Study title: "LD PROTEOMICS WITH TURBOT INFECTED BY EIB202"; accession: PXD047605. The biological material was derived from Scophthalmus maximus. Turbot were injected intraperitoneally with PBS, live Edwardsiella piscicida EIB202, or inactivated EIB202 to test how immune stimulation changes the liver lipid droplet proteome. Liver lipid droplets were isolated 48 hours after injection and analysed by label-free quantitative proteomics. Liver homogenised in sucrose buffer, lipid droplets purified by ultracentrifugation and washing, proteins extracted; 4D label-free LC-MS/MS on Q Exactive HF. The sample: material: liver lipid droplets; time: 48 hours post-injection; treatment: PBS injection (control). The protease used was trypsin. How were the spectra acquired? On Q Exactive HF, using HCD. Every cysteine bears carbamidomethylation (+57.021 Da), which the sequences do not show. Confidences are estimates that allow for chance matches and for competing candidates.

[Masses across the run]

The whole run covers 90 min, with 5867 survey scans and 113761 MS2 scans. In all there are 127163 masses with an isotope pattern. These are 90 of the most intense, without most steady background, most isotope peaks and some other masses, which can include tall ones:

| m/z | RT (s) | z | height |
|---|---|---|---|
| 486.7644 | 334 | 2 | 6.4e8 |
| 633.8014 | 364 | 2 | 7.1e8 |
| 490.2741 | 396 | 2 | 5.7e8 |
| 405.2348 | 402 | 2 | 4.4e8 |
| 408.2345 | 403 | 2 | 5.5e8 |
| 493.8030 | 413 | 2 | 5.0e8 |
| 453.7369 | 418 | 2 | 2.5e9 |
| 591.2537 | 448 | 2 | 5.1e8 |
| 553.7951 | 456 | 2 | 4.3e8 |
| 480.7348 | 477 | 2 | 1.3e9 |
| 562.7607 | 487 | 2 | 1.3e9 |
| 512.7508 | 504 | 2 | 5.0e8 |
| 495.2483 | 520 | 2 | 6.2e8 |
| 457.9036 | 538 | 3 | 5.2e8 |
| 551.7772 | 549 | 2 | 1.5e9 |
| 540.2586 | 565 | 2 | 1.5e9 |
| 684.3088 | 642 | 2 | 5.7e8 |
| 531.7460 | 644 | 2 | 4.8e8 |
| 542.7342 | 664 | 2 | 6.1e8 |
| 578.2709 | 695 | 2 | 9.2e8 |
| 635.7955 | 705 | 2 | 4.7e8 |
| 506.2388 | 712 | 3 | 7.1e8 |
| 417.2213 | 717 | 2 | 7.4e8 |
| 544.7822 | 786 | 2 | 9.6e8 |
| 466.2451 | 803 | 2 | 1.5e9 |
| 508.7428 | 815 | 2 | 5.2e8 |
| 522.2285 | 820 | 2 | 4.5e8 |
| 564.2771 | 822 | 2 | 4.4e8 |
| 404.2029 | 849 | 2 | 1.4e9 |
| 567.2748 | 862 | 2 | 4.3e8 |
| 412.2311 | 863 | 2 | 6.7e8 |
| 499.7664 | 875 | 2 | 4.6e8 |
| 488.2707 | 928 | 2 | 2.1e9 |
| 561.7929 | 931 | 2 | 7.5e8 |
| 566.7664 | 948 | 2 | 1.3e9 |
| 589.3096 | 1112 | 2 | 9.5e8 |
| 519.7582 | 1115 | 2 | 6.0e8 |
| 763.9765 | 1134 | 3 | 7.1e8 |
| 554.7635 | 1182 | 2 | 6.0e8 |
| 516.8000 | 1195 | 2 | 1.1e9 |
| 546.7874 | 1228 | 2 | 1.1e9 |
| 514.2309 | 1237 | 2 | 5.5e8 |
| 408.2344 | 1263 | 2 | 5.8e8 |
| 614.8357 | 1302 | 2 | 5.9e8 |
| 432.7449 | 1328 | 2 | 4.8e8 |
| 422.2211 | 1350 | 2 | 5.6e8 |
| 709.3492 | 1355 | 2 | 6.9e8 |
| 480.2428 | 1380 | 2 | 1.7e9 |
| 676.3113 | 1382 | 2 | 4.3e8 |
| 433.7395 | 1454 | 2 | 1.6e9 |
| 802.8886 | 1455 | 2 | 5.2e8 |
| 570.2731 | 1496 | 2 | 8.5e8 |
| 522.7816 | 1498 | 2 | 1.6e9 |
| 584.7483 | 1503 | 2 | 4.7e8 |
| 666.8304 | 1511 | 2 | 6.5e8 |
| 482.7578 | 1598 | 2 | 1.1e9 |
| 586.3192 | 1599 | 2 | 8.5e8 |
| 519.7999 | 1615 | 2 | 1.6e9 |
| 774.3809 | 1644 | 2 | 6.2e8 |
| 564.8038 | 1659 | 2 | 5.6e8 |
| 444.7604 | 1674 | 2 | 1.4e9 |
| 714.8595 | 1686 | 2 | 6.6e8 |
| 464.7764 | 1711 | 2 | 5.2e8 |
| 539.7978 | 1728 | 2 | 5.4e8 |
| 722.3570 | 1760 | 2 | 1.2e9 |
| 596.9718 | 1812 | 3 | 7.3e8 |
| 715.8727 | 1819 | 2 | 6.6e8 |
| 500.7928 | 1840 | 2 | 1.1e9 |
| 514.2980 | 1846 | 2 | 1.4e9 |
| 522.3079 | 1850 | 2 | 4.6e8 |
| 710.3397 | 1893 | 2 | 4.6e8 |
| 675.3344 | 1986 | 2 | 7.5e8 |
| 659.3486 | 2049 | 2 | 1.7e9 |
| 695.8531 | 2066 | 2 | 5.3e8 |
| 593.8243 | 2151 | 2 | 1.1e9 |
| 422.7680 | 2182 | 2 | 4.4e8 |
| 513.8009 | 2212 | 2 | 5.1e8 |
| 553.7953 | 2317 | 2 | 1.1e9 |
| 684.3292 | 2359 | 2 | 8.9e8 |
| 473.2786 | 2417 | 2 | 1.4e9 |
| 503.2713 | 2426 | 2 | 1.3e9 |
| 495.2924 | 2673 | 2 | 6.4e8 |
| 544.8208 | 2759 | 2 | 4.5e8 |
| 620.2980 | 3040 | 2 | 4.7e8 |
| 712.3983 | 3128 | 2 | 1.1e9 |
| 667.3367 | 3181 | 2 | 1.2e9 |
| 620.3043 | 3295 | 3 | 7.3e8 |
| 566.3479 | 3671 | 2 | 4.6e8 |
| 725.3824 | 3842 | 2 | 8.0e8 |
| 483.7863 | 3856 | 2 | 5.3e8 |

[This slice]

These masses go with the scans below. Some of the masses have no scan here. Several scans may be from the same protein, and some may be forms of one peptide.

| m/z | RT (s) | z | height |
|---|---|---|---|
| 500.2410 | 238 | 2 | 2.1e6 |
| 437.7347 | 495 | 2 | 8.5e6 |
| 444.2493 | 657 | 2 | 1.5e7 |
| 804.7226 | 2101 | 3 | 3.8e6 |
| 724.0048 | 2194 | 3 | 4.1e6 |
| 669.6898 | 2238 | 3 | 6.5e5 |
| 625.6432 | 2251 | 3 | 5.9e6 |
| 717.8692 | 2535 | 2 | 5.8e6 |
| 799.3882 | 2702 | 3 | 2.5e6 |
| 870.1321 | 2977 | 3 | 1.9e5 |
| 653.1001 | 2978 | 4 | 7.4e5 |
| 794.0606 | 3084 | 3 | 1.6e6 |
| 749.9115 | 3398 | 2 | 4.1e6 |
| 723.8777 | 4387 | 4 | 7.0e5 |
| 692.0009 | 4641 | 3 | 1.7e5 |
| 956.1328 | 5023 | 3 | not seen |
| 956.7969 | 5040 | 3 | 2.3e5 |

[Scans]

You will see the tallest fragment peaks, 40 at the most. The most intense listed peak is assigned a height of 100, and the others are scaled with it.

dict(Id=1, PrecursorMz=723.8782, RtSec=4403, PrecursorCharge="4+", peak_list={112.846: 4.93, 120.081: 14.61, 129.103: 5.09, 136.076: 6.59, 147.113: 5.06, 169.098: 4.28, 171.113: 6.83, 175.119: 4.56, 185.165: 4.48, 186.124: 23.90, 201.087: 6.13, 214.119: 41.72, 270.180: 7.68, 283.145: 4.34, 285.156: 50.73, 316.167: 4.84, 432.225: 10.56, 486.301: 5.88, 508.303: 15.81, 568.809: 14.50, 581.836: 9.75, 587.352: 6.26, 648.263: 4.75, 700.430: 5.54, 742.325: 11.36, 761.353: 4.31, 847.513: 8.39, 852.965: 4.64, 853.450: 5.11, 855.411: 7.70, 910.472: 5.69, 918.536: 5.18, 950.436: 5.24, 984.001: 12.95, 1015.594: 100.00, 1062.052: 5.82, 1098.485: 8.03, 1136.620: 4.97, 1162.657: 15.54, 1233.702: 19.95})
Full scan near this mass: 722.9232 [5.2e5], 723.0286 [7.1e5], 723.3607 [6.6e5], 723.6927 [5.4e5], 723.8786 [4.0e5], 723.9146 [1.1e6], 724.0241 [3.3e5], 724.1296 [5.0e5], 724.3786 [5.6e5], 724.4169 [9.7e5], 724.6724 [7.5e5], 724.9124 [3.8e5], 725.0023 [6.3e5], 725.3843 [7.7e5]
Leading candidate: VAVVLAGCGVFDGSEIHEASAVLVHLSR (fairly confident, 90%)
Protein: Putative ES1 protein-like mitochondrial-like (F2P81_021396, A0A2U9CBJ5)
Fragment matches: 120.081 -> immonium F, 171.113 -> b2, 175.119 -> y1, 270.180 -> b3, 852.965 -> y16^2, 910.472 -> y17^2, 984.001 -> y18^2, 1062.052 -> y20^2
Likely also present: NVAFPAFLTPTLR [z=2] - 214.119 -> b2, 285.156 -> b3, 432.225 -> b4, 486.301 -> y4, 587.352 -> y5, 1015.594 -> y9, 1162.657 -> y10, 1233.702 -> y11

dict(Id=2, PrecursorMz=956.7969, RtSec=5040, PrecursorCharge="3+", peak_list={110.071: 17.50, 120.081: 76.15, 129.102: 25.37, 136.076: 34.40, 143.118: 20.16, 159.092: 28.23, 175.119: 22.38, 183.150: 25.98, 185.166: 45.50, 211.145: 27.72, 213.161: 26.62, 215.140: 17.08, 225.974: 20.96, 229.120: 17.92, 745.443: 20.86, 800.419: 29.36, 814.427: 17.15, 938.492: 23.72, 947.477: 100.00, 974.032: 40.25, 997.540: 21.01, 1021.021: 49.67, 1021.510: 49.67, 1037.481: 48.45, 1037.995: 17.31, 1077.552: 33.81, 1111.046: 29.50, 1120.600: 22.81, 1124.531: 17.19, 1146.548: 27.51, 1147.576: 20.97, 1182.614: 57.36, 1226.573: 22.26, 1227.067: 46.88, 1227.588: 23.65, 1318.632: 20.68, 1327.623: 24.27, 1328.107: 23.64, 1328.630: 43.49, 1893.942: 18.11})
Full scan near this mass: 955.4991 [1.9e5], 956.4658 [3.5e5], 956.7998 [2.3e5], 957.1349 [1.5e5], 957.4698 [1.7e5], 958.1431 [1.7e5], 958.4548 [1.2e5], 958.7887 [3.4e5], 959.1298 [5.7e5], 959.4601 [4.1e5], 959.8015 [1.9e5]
Leading candidate: LVTTCAFMCDAPIHEIFDGIGLMVR via the M+2 peak (leaning, 80%)
Protein: Putative ES1 protein-like mitochondrial-like (F2P81_021396, A0A2U9CBJ5), if the peptide is right
Fragment matches: 110.071 -> immonium H, 120.081 -> immonium F, 175.119 -> y1, 185.166 -> a2, 213.161 -> b2, 745.443 -> y7, 1111.046 -> y19^2, 1146.548 -> b20^2, 1226.573 -> y21^2, 1227.067 -> y21^2+i, 1318.632 -> y23-18^2, 1327.623 -> y23^2

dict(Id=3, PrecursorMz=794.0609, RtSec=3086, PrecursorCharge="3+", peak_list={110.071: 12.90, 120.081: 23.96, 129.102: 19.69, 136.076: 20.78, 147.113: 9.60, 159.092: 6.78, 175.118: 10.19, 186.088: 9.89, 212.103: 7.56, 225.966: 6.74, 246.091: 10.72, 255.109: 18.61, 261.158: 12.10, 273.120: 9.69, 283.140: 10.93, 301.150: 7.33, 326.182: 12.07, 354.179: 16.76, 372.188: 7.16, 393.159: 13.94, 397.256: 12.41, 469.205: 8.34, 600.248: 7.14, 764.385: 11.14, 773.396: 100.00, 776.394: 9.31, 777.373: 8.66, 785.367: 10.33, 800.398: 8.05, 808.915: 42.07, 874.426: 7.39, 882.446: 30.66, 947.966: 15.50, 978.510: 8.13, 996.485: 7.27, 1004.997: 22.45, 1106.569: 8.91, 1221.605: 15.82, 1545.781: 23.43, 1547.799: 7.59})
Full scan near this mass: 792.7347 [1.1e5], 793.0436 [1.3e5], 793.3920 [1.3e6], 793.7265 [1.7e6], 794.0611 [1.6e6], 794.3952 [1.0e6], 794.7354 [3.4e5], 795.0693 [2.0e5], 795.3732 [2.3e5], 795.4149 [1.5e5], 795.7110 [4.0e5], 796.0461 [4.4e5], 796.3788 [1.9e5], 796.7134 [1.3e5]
Leading candidate: GGASVNMFAPNIDQMHVVDHLK (fairly confident, 90%)
Protein: Putative ES1 protein-like mitochondrial-like (F2P81_021396, A0A2U9CBJ5)
Fragment matches: 110.071 -> immonium H, 120.081 -> immonium F, 129.102 -> y1-18, 147.113 -> y1, 186.088 -> b3, 212.103 -> int(PN), 246.091 -> int(NM), 255.109 -> b4-18, 273.120 -> b4, 283.140 -> int(APN), 301.150 -> int(SVN), 354.179 -> b5-18, 372.188 -> b5, 393.159 -> int(NMF), 397.256 -> y3, 469.205 -> b6-17, 600.248 -> b7-17, 764.385 -> y13-18^2, 773.396 -> y13^2, 800.398 -> y14-17^2, 808.915 -> y14^2, 882.446 -> y15^2, 947.966 -> y16^2, 978.510 -> y8, 996.485 -> y17-17^2, 1004.997 -> y17^2, 1106.569 -> y9, 1221.605 -> y10, 1545.781 -> y13

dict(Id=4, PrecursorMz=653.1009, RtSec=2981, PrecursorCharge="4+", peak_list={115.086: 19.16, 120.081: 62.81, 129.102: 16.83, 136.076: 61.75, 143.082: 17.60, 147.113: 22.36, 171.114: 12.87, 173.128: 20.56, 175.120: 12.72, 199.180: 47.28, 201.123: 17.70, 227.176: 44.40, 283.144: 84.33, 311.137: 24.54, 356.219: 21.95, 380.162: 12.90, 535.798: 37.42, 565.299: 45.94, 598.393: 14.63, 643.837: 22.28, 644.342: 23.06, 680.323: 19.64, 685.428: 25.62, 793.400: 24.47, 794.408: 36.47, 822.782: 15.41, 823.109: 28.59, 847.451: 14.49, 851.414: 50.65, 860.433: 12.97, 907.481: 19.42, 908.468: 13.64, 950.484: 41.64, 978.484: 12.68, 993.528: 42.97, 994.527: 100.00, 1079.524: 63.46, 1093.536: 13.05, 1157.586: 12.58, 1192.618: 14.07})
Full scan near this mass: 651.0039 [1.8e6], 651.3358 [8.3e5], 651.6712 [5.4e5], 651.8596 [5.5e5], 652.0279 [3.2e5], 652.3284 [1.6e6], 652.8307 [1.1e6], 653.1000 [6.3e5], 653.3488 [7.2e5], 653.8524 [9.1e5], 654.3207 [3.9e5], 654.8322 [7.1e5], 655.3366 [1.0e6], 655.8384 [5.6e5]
Leading candidate: AALQAFHGEGKPIGLCCISPVLAAK via the M+1 peak (tentative, 60%)
Protein: Putative ES1 protein-like mitochondrial-like (F2P81_021396, A0A2U9CBJ5), if the peptide is right
Fragment matches: 115.086 -> a2, 120.081 -> immonium F, 129.102 -> y1-18, 143.082 -> b2, 147.113 -> y1, 201.123 -> y2-17, 598.393 -> y6, 685.428 -> y7, 1093.536 -> b11-17

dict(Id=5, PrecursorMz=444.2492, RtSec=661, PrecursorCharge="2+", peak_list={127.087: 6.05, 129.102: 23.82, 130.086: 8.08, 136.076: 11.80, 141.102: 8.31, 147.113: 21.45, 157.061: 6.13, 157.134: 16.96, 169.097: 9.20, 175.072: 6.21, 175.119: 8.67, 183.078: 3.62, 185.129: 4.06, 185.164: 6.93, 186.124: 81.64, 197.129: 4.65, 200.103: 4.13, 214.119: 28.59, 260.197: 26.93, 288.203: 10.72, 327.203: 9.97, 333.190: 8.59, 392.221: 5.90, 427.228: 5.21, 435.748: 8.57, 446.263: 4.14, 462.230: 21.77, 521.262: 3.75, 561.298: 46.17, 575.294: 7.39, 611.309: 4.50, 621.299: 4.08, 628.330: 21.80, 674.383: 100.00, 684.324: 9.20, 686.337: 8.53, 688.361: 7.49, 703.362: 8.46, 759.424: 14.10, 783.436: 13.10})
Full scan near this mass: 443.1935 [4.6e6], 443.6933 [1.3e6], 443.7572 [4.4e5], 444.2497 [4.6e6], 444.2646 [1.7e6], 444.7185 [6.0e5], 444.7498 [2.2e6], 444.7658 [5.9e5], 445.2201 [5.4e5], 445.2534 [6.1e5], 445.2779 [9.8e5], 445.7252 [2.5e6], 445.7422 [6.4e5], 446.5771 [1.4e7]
Leading candidate: NVLVESAR (confident, 99%)
Protein: Putative ES1 protein-like mitochondrial-like (F2P81_021396, A0A2U9CBJ5)
Fragment matches: 175.119 -> y1, 186.124 -> a2, 214.119 -> b2, 327.203 -> b3, 333.190 -> y3, 462.230 -> y4, 561.298 -> y5, 674.383 -> y6

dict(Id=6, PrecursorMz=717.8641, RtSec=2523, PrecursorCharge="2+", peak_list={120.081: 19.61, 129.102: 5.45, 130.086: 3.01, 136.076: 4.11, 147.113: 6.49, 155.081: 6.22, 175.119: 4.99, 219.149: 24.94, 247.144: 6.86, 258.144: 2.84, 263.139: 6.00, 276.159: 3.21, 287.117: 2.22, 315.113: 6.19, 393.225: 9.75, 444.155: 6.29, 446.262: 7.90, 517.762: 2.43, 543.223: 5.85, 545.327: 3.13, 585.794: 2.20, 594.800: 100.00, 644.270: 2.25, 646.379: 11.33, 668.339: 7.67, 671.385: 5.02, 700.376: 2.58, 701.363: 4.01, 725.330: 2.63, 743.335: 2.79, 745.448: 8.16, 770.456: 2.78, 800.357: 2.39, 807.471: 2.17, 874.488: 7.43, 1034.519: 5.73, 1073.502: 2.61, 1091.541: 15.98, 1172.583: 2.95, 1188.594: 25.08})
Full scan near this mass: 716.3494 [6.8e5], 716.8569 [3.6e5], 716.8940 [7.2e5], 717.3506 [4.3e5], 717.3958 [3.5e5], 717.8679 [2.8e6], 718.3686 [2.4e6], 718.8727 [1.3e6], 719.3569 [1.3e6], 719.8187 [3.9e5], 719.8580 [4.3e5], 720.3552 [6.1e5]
Leading candidate: VFPGCEVTVGLEK (fairly confident, 90%)
Protein: Putative ES1 protein-like mitochondrial-like (F2P81_021396, A0A2U9CBJ5)
Fragment matches: 120.081 -> immonium F, 129.102 -> y1-18, 130.086 -> y1-17, 147.113 -> y1, 155.081 -> int(PG), 219.149 -> a2, 247.144 -> b2, 258.144 -> y2-18, 276.159 -> y2, 315.113 -> int(PGC), 444.155 -> int(PGCE), 446.262 -> y4, 517.762 -> y9^2, 543.223 -> int(PGCEV), 545.327 -> y5, 585.794 -> y11-18^2, 594.800 -> y11^2, 644.270 -> int(PGCEVT), 646.379 -> y6, 668.339 -> y12^2, 745.448 -> y7, 874.488 -> y8, 1034.519 -> y9, 1091.541 -> y10, 1188.594 -> y11

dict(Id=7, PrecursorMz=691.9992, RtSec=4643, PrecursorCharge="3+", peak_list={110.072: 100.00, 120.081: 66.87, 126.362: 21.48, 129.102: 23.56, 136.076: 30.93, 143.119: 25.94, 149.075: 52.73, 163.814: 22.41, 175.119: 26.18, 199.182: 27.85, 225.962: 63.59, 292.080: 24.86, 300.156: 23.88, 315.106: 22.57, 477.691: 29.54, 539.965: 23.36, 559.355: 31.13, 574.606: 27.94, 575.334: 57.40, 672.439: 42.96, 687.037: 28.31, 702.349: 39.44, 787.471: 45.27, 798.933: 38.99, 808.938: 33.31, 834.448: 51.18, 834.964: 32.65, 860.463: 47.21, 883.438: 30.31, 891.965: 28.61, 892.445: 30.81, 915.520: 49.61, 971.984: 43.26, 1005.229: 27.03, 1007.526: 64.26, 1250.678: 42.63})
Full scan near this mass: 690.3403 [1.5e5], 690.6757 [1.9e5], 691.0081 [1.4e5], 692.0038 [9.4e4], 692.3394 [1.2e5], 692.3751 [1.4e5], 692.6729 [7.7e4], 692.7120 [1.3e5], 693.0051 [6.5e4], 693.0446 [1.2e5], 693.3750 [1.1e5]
Leading candidate: MCDAPIHEIFDGIGLMVR (confident, 99%)
Protein: Putative ES1 protein-like mitochondrial-like (F2P81_021396, A0A2U9CBJ5)
Fragment matches: 110.072 -> immonium H, 120.081 -> immonium F, 175.119 -> y1, 292.080 -> b2, 477.691 -> b8^2, 575.334 -> y5, 798.933 -> y14^2, 834.448 -> y15^2, 860.463 -> y8, 883.438 -> y16-17^2, 891.965 -> y16^2, 971.984 -> y17^2, 1007.526 -> y9

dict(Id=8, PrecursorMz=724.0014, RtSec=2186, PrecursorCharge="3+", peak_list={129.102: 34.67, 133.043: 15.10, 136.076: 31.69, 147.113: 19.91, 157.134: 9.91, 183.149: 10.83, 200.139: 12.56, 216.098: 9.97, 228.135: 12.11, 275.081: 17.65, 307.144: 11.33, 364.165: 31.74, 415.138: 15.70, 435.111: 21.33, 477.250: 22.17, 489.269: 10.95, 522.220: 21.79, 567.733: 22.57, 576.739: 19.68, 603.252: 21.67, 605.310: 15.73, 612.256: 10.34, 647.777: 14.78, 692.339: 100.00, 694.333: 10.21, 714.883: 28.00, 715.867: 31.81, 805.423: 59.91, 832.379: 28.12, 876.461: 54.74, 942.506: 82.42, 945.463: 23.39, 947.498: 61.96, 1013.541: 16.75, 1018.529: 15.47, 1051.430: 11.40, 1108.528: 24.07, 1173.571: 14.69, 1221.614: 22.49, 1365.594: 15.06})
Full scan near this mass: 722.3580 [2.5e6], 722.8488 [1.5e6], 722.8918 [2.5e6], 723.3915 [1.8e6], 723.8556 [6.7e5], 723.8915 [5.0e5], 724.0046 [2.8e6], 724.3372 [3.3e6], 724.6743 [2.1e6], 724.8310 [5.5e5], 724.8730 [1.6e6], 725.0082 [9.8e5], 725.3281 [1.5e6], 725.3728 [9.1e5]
Leading candidate: DDKYPDTTDTAAAISQLGCK (confident, 99%)
Protein: Putative ES1 protein-like mitochondrial-like (F2P81_021396, A0A2U9CBJ5)
Fragment matches: 129.102 -> y1-18, 133.043 -> immonium C(cam), 136.076 -> immonium Y, 147.113 -> y1, 216.098 -> int(SQ), 307.144 -> y2, 364.165 -> y3, 477.250 -> y4, 522.220 -> b4, 567.733 -> b10-18^2, 576.739 -> b10^2, 603.252 -> b11-18^2, 605.310 -> y5, 612.256 -> b11^2, 647.777 -> b12^2, 692.339 -> y6, 805.423 -> y7, 876.461 -> y8, 947.498 -> y9, 1018.529 -> y10, 1051.430 -> b9
Likely also present: QVLYIADDNEIR [z=2] - 228.135 -> b2, 832.379 -> y7, 945.463 -> y8, 1108.528 -> y9, 1221.614 -> y10

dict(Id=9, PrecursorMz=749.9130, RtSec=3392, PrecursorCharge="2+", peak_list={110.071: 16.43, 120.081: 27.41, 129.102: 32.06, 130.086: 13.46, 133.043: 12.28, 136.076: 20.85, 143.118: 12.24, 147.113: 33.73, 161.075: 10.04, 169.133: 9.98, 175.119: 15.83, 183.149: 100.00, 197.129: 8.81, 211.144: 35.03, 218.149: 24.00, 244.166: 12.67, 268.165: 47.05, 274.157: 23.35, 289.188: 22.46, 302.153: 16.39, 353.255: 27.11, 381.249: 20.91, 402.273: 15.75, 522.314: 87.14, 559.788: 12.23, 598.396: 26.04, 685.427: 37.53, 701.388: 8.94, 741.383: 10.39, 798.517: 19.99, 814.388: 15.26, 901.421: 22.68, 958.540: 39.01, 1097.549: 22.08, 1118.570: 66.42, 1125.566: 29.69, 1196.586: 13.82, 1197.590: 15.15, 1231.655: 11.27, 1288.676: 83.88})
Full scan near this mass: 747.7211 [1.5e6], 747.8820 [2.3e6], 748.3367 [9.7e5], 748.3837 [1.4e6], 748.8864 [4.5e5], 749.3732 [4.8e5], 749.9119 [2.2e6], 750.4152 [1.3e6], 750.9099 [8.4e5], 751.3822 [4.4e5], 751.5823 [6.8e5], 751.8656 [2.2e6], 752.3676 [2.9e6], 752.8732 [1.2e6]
Leading candidate: PIGLCCISPVLAAK (confident, 99%)
Protein: Putative ES1 protein-like mitochondrial-like (F2P81_021396, A0A2U9CBJ5)
Fragment matches: 129.102 -> y1-18, 130.086 -> y1-17, 133.043 -> immonium C(cam), 147.113 -> y1, 169.133 -> int(PV-28), 183.149 -> a2, 197.129 -> int(PV), 211.144 -> b2, 218.149 -> y2, 268.165 -> b3, 289.188 -> y3, 353.255 -> a4, 381.249 -> b4, 402.273 -> y4, 559.788 -> y10^2, 598.396 -> y6, 685.427 -> y7, 701.388 -> y13^2, 798.517 -> y8, 814.388 -> b7, 901.421 -> b8, 958.540 -> y9, 1097.549 -> b10, 1118.570 -> y10, 1231.655 -> y11, 1288.676 -> y12

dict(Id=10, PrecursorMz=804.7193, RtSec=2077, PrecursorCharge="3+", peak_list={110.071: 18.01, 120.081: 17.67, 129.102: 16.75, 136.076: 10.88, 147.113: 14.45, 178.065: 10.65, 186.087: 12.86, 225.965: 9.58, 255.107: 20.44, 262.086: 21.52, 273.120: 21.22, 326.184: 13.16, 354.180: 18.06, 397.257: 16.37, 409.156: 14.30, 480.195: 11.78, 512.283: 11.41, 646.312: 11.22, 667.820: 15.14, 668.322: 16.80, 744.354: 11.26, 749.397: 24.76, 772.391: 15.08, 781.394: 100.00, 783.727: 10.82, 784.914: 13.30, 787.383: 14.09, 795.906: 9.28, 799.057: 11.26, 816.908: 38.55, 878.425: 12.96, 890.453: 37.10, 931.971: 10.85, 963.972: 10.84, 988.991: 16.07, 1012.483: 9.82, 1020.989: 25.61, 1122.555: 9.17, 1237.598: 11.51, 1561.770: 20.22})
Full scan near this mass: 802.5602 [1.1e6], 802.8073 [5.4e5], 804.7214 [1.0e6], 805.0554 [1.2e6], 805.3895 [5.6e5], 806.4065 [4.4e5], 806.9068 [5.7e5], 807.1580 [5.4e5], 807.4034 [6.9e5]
Compared with scan 3, this peptide measures about 31.98 Da heavier. Shared peaks include that scan's b3, b4, y1 and y3. Shifted by that mass, divided by the ion's charge: that scan's y16^2 to 963.972, y17^2 to 1020.989.
Leading candidate: GGASVNM(+15.99)FAPNIDQM(+15.99)HVVDHLK (confident, 99%)
Protein: Putative ES1 protein-like mitochondrial-like (F2P81_021396, A0A2U9CBJ5)
Fragment matches: 110.071 -> immonium H, 120.081 -> immonium F, 129.102 -> y1-18, 147.113 -> y1, 186.087 -> b3, 255.107 -> b4-18, 262.086 -> int(NM(+15.99)), 273.120 -> b4, 354.180 -> b5-18, 397.257 -> y3, 409.156 -> int(NM(+15.99)F), 480.195 -> int(NM(+15.99)FA), 512.283 -> y4, 749.397 -> y13-64^2, 772.391 -> y13-18^2, 781.394 -> y13^2, 784.914 -> y14-64^2, 816.908 -> y14^2, 890.453 -> y15^2, 931.971 -> y16-64^2, 963.972 -> y16^2, 988.991 -> y17-64^2, 1012.483 -> y17-17^2, 1020.989 -> y17^2, 1237.598 -> y10, 1561.770 -> y13

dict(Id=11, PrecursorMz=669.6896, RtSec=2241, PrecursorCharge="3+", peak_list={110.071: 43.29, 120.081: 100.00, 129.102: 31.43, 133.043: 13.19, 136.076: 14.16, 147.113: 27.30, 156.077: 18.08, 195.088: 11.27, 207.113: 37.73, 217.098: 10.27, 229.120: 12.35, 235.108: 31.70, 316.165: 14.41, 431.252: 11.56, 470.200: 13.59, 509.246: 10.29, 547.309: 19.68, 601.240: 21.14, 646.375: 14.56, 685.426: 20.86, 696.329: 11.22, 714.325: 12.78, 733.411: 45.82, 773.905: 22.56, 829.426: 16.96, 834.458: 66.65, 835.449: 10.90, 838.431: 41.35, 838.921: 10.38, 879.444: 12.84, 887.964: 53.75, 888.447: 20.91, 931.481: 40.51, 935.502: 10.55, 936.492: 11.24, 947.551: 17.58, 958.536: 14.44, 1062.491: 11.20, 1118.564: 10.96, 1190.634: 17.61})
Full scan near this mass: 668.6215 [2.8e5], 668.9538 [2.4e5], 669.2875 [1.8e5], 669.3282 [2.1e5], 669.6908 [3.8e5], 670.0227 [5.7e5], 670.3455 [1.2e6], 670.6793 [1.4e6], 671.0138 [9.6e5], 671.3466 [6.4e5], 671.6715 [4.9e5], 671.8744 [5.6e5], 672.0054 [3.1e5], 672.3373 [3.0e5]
Relative to scan 9, this peptide measures about 508.24 Da heavier. Shared peaks include scan 9's y1, y7, y9 and y10.
Leading candidate: HGEGKPIGLCCISPVLAAK (fairly confident, 90%)
Protein: Putative ES1 protein-like mitochondrial-like (F2P81_021396, A0A2U9CBJ5)
Fragment matches: 110.071 -> immonium H, 129.102 -> y1-18, 133.043 -> immonium C(cam), 147.113 -> y1, 195.088 -> b2, 509.246 -> b5, 685.426 -> y7, 696.329 -> b13-18^2, 935.502 -> y18^2, 958.536 -> y9, 1118.564 -> y10

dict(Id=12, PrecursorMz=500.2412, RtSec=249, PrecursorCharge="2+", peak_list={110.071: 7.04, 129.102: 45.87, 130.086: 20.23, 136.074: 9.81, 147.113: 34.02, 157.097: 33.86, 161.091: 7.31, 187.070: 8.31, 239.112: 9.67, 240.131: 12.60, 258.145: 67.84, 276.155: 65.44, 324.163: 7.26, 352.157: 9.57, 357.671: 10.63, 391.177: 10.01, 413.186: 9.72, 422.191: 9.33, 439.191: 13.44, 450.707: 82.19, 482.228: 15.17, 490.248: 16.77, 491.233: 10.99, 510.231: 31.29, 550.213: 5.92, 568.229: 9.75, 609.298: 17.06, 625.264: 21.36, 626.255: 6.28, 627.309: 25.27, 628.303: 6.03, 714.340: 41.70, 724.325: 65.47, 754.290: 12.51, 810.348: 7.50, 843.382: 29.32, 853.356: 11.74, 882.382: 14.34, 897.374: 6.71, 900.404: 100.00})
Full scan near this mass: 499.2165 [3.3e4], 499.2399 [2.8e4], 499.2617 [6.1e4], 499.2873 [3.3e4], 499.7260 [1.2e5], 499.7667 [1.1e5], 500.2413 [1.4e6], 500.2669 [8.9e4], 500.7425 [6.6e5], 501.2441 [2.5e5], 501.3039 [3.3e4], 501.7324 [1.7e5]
Leading candidate: VGESHVDEK (confident, 99%)
Protein: Putative ES1 protein-like mitochondrial-like (F2P81_021396, A0A2U9CBJ5)
Fragment matches: 110.071 -> immonium H, 129.102 -> a2, 130.086 -> y1-17, 147.113 -> y1, 157.097 -> b2, 187.070 -> int(GE), 258.145 -> a3, 276.155 -> y2, 357.671 -> y6^2, 413.186 -> y7-18^2, 422.191 -> y7^2, 439.191 -> int(SHVD), 450.707 -> y8^2, 490.248 -> y4, 491.233 -> parent-18^2, 510.231 -> b5, 609.298 -> b6, 627.309 -> y5, 714.340 -> y6, 724.325 -> b7, 843.382 -> y7, 900.404 -> y8

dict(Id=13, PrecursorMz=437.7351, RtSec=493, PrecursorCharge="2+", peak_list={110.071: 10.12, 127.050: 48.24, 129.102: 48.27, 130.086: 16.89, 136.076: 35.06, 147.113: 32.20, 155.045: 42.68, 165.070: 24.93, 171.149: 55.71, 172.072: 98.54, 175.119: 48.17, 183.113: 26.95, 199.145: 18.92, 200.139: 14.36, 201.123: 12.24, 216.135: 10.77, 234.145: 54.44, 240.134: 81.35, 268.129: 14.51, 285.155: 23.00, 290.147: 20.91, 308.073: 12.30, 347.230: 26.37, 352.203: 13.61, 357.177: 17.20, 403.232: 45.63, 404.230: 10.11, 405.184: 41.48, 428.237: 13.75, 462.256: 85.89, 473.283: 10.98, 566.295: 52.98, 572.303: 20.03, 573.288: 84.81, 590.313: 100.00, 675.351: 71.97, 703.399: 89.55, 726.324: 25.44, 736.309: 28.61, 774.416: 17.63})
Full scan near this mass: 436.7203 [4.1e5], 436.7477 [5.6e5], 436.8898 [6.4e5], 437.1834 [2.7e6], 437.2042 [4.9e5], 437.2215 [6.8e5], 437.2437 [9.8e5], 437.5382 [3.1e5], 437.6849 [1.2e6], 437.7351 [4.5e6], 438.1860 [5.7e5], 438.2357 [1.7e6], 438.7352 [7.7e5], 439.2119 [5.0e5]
Leading candidate: GNIQDLSK (confident, 99%)
Protein: Putative ES1 protein-like mitochondrial-like (F2P81_021396, A0A2U9CBJ5)
Fragment matches: 129.102 -> y1-18, 130.086 -> y1-17, 147.113 -> y1, 155.045 -> b2-17, 172.072 -> b2, 183.113 -> int(LS-18), 201.123 -> int(LS), 216.135 -> y2-18, 234.145 -> y2, 268.129 -> b3-17, 285.155 -> b3, 347.230 -> y3, 352.203 -> y6^2, 357.177 -> int(IQD), 462.256 -> y4, 572.303 -> y5-18, 573.288 -> y5-17, 590.313 -> y5, 703.399 -> y6

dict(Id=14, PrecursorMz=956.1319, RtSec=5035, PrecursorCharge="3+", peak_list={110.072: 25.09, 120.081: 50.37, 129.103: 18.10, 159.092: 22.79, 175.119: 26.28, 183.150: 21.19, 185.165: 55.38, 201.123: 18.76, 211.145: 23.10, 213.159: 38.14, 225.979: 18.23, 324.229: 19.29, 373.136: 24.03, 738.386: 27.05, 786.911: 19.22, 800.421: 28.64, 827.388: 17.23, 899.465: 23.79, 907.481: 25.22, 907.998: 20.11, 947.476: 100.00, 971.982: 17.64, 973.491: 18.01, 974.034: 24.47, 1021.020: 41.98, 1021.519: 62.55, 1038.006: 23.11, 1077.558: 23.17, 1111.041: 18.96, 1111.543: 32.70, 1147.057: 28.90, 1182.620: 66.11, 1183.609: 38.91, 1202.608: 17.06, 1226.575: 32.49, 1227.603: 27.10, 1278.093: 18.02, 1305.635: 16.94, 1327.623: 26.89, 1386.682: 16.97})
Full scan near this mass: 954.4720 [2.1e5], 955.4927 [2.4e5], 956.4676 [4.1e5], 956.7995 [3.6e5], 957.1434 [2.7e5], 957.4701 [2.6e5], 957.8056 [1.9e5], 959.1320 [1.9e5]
Leading candidate: LVTTCAFMCDAPIHEIFDGIGLMVR (tentative, 60%)
Protein: Putative ES1 protein-like mitochondrial-like (F2P81_021396, A0A2U9CBJ5), if the peptide is right
Fragment matches: 110.072 -> immonium H, 120.081 -> immonium F, 175.119 -> y1, 185.165 -> a2, 213.159 -> b2, 971.982 -> y17^2, 1111.041 -> y19^2, 1111.543 -> y19^2+i, 1226.575 -> y21^2, 1327.623 -> y23^2

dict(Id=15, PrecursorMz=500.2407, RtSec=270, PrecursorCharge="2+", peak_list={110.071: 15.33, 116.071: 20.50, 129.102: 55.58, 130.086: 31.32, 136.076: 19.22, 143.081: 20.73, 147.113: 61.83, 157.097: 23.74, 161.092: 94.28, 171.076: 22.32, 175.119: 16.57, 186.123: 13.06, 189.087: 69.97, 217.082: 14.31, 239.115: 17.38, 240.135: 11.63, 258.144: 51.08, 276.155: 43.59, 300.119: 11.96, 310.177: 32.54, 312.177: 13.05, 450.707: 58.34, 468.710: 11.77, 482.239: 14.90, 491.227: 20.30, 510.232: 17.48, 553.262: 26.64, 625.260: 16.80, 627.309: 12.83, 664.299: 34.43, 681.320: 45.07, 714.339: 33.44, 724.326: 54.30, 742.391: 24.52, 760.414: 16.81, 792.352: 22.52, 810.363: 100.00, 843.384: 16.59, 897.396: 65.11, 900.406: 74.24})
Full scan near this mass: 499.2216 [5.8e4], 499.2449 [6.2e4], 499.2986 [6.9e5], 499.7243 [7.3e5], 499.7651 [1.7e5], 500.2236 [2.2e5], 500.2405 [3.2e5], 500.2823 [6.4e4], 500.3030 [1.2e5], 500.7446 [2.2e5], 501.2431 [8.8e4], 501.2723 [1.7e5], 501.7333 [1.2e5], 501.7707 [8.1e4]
Same precursor as scan 12 and at about the same time. Shared peaks include that scan's b7, y1, y2, y5, y6, y7, y8 and y8^2.
Leading candidate: VGESHVDEK (confident, 99%)
Protein: Putative ES1 protein-like mitochondrial-like (F2P81_021396, A0A2U9CBJ5)
Fragment matches: 110.071 -> immonium H, 129.102 -> a2, 130.086 -> y1-17, 147.113 -> y1, 157.097 -> b2, 189.087 -> int(ES-28), 217.082 -> int(ES), 258.144 -> a3, 276.155 -> y2, 450.707 -> y8^2, 482.239 -> a5, 510.232 -> b5, 627.309 -> y5, 714.339 -> y6, 724.326 -> b7, 843.384 -> y7, 900.406 -> y8

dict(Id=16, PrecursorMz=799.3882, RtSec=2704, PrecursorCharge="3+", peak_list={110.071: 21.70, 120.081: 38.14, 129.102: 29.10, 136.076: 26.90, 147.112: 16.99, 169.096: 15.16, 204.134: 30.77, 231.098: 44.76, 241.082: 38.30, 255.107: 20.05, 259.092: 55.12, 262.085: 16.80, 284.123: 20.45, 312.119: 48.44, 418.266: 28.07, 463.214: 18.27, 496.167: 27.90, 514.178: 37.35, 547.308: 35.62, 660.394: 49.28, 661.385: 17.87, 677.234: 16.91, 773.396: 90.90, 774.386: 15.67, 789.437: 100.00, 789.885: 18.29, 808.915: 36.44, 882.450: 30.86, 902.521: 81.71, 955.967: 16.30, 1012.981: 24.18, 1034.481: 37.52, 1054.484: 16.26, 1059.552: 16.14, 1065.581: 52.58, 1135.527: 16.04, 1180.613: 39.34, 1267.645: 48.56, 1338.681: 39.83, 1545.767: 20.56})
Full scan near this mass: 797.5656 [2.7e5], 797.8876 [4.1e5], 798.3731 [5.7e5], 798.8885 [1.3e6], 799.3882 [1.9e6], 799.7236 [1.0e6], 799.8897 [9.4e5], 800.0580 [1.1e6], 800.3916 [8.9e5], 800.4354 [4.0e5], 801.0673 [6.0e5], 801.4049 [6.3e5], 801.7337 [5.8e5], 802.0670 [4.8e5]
Against scan 10, this peptide measures about 15.99 Da lighter. Recurring here: that scan's y1. Moved by the same mass, divided by the ion's charge: that scan's y13^2 to 773.396, y14^2 to 808.915, y15^2 to 882.450, y16^2 to 955.967, y17^2 to 1012.981.
Leading candidate: GGASVNM(+15.99)FAPNIDQMHVVDHLK (fairly confident, 90%)
Protein: Putative ES1 protein-like mitochondrial-like (F2P81_021396, A0A2U9CBJ5)
Fragment matches: 110.071 -> immonium H, 120.081 -> immonium F, 129.102 -> y1-18, 147.112 -> y1, 255.107 -> b4-18, 773.396 -> y13^2, 808.915 -> y14^2, 882.450 -> y15^2, 955.967 -> y16^2, 1012.981 -> y17^2

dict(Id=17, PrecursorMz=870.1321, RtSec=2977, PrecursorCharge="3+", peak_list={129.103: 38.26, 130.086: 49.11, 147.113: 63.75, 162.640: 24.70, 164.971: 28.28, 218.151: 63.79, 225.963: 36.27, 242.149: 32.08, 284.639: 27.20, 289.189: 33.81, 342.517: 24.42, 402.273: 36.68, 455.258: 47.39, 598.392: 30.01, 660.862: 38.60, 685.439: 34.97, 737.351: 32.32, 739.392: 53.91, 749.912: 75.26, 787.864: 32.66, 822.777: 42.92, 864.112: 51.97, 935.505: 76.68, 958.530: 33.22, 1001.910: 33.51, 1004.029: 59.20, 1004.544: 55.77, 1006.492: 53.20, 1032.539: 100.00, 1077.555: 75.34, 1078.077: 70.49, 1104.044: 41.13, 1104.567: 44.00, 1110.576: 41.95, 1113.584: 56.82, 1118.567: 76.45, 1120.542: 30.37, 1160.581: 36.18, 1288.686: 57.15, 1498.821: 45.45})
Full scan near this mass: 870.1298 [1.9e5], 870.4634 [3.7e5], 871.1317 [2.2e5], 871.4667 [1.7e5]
Relative to scan 11, this peptide measures about 601.33 Da heavier. Recurring here: that scan's y1, y9, y10 and y18^2. Moved by the same mass: scan 11's b5 to 1110.576 (b11 here).
Leading candidate: AALQAFHGEGKPIGLCCISPVLAAK (confident, 99%)
Protein: Putative ES1 protein-like mitochondrial-like (F2P81_021396, A0A2U9CBJ5)
Fragment matches: 129.103 -> y1-18, 130.086 -> y1-17, 147.113 -> y1, 218.151 -> y2, 242.149 -> int(LQ), 289.189 -> y3, 402.273 -> y4, 455.258 -> b5, 598.392 -> y6, 660.862 -> b13^2, 739.392 -> b7, 749.912 -> y14^2, 822.777 -> y23^3, 864.112 -> parent-18^3, 935.505 -> y18^2, 958.530 -> y9, 1004.029 -> y19^2, 1077.555 -> y20^2, 1104.044 -> b21^2, 1104.567 -> y21-17^2, 1110.576 -> b11, 1118.567 -> y10, 1160.581 -> b22^2, 1288.686 -> y12, 1498.821 -> y14

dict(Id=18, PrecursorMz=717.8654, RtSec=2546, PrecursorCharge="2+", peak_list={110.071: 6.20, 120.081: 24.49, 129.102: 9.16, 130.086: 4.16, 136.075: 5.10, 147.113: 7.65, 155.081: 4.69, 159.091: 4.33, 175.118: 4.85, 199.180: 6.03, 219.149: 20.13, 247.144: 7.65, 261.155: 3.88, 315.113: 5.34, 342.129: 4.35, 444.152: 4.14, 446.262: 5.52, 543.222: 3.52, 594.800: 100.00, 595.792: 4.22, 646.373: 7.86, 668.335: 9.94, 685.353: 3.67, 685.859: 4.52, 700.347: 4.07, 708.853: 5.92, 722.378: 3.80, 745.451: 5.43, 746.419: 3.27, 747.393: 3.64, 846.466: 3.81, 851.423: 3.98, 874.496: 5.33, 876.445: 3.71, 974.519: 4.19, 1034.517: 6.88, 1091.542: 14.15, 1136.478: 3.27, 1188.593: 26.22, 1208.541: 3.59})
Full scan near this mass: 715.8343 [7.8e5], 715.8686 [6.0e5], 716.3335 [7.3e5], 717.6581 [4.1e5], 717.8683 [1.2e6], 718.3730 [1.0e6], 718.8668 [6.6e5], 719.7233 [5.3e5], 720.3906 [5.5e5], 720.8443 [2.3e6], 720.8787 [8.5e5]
Same precursor as scan 6 and at about the same time. The peaks in common include that scan's y6, y7, y8, y9, y10, y11, y11^2 and y12^2.
Leading candidate: VFPGCEVTVGLEK (confident, 99%)
Protein: Putative ES1 protein-like mitochondrial-like (F2P81_021396, A0A2U9CBJ5)
Fragment matches: 120.081 -> immonium F, 129.102 -> y1-18, 130.086 -> y1-17, 147.113 -> y1, 155.081 -> int(PG), 219.149 -> a2, 247.144 -> b2, 315.113 -> int(PGC), 444.152 -> int(PGCE), 446.262 -> y4, 543.222 -> int(PGCEV), 594.800 -> y11^2, 646.373 -> y6, 668.335 -> y12^2, 708.853 -> parent-18^2, 745.451 -> y7, 874.496 -> y8, 1034.517 -> y9, 1091.542 -> y10, 1188.593 -> y11

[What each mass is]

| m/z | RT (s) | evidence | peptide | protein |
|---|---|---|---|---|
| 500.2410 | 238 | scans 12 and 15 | VGESHVDEK | Putative ES1 protein-like mitochondrial-like (A0A2U9CBJ5) |
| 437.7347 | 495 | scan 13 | GNIQDLSK | Putative ES1 protein-like mitochondrial-like (A0A2U9CBJ5) |
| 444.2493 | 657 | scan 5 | NVLVESAR | Putative ES1 protein-like mitochondrial-like (A0A2U9CBJ5) |
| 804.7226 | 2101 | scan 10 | GGASVNM(+15.99)FAPNIDQM(+15.99)HVVDHLK | Putative ES1 protein-like mitochondrial-like (A0A2U9CBJ5) |
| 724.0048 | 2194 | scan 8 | DDKYPDTTDTAAAISQLGCK | Putative ES1 protein-like mitochondrial-like (A0A2U9CBJ5) |
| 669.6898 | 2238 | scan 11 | HGEGKPIGLCCISPVLAAK | Putative ES1 protein-like mitochondrial-like (A0A2U9CBJ5) |
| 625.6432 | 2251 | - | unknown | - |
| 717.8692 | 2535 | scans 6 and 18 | VFPGCEVTVGLEK | Putative ES1 protein-like mitochondrial-like (A0A2U9CBJ5) |
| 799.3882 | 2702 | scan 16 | GGASVNM(+15.99)FAPNIDQMHVVDHLK | Putative ES1 protein-like mitochondrial-like (A0A2U9CBJ5) |
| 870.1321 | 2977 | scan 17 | AALQAFHGEGKPIGLCCISPVLAAK | Putative ES1 protein-like mitochondrial-like (A0A2U9CBJ5) |
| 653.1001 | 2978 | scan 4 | AALQAFHGEGKPIGLCCISPVLAAK via the M+1 peak (uncertain) | Putative ES1 protein-like mitochondrial-like (A0A2U9CBJ5), if the peptide is right |
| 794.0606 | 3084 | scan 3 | GGASVNMFAPNIDQMHVVDHLK | Putative ES1 protein-like mitochondrial-like (A0A2U9CBJ5) |
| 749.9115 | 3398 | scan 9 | PIGLCCISPVLAAK | Putative ES1 protein-like mitochondrial-like (A0A2U9CBJ5) |
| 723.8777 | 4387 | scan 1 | VAVVLAGCGVFDGSEIHEASAVLVHLSR | Putative ES1 protein-like mitochondrial-like (A0A2U9CBJ5) |
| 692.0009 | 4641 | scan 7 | MCDAPIHEIFDGIGLMVR | Putative ES1 protein-like mitochondrial-like (A0A2U9CBJ5) |
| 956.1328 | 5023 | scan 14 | LVTTCAFMCDAPIHEIFDGIGLMVR (uncertain) | Putative ES1 protein-like mitochondrial-like (A0A2U9CBJ5), if the peptide is right |
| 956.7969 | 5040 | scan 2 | LVTTCAFMCDAPIHEIFDGIGLMVR via the M+2 peak (uncertain) | Putative ES1 protein-like mitochondrial-like (A0A2U9CBJ5), if the peptide is right |

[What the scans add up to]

- Scans 1, 3, 5, 6, 7, 8, 9, 10, 11, 12, 13, 15, 16, 17 and 18: 11 peptides of Putative ES1 protein-like mitochondrial-like (F2P81_021396, A0A2U9CBJ5). These scans cover residues 34-83, 92-99, 103-110, 149-206, 212-220 and 230-247 of its 253 residues. Scans 2, 4 and 14 may belong here too.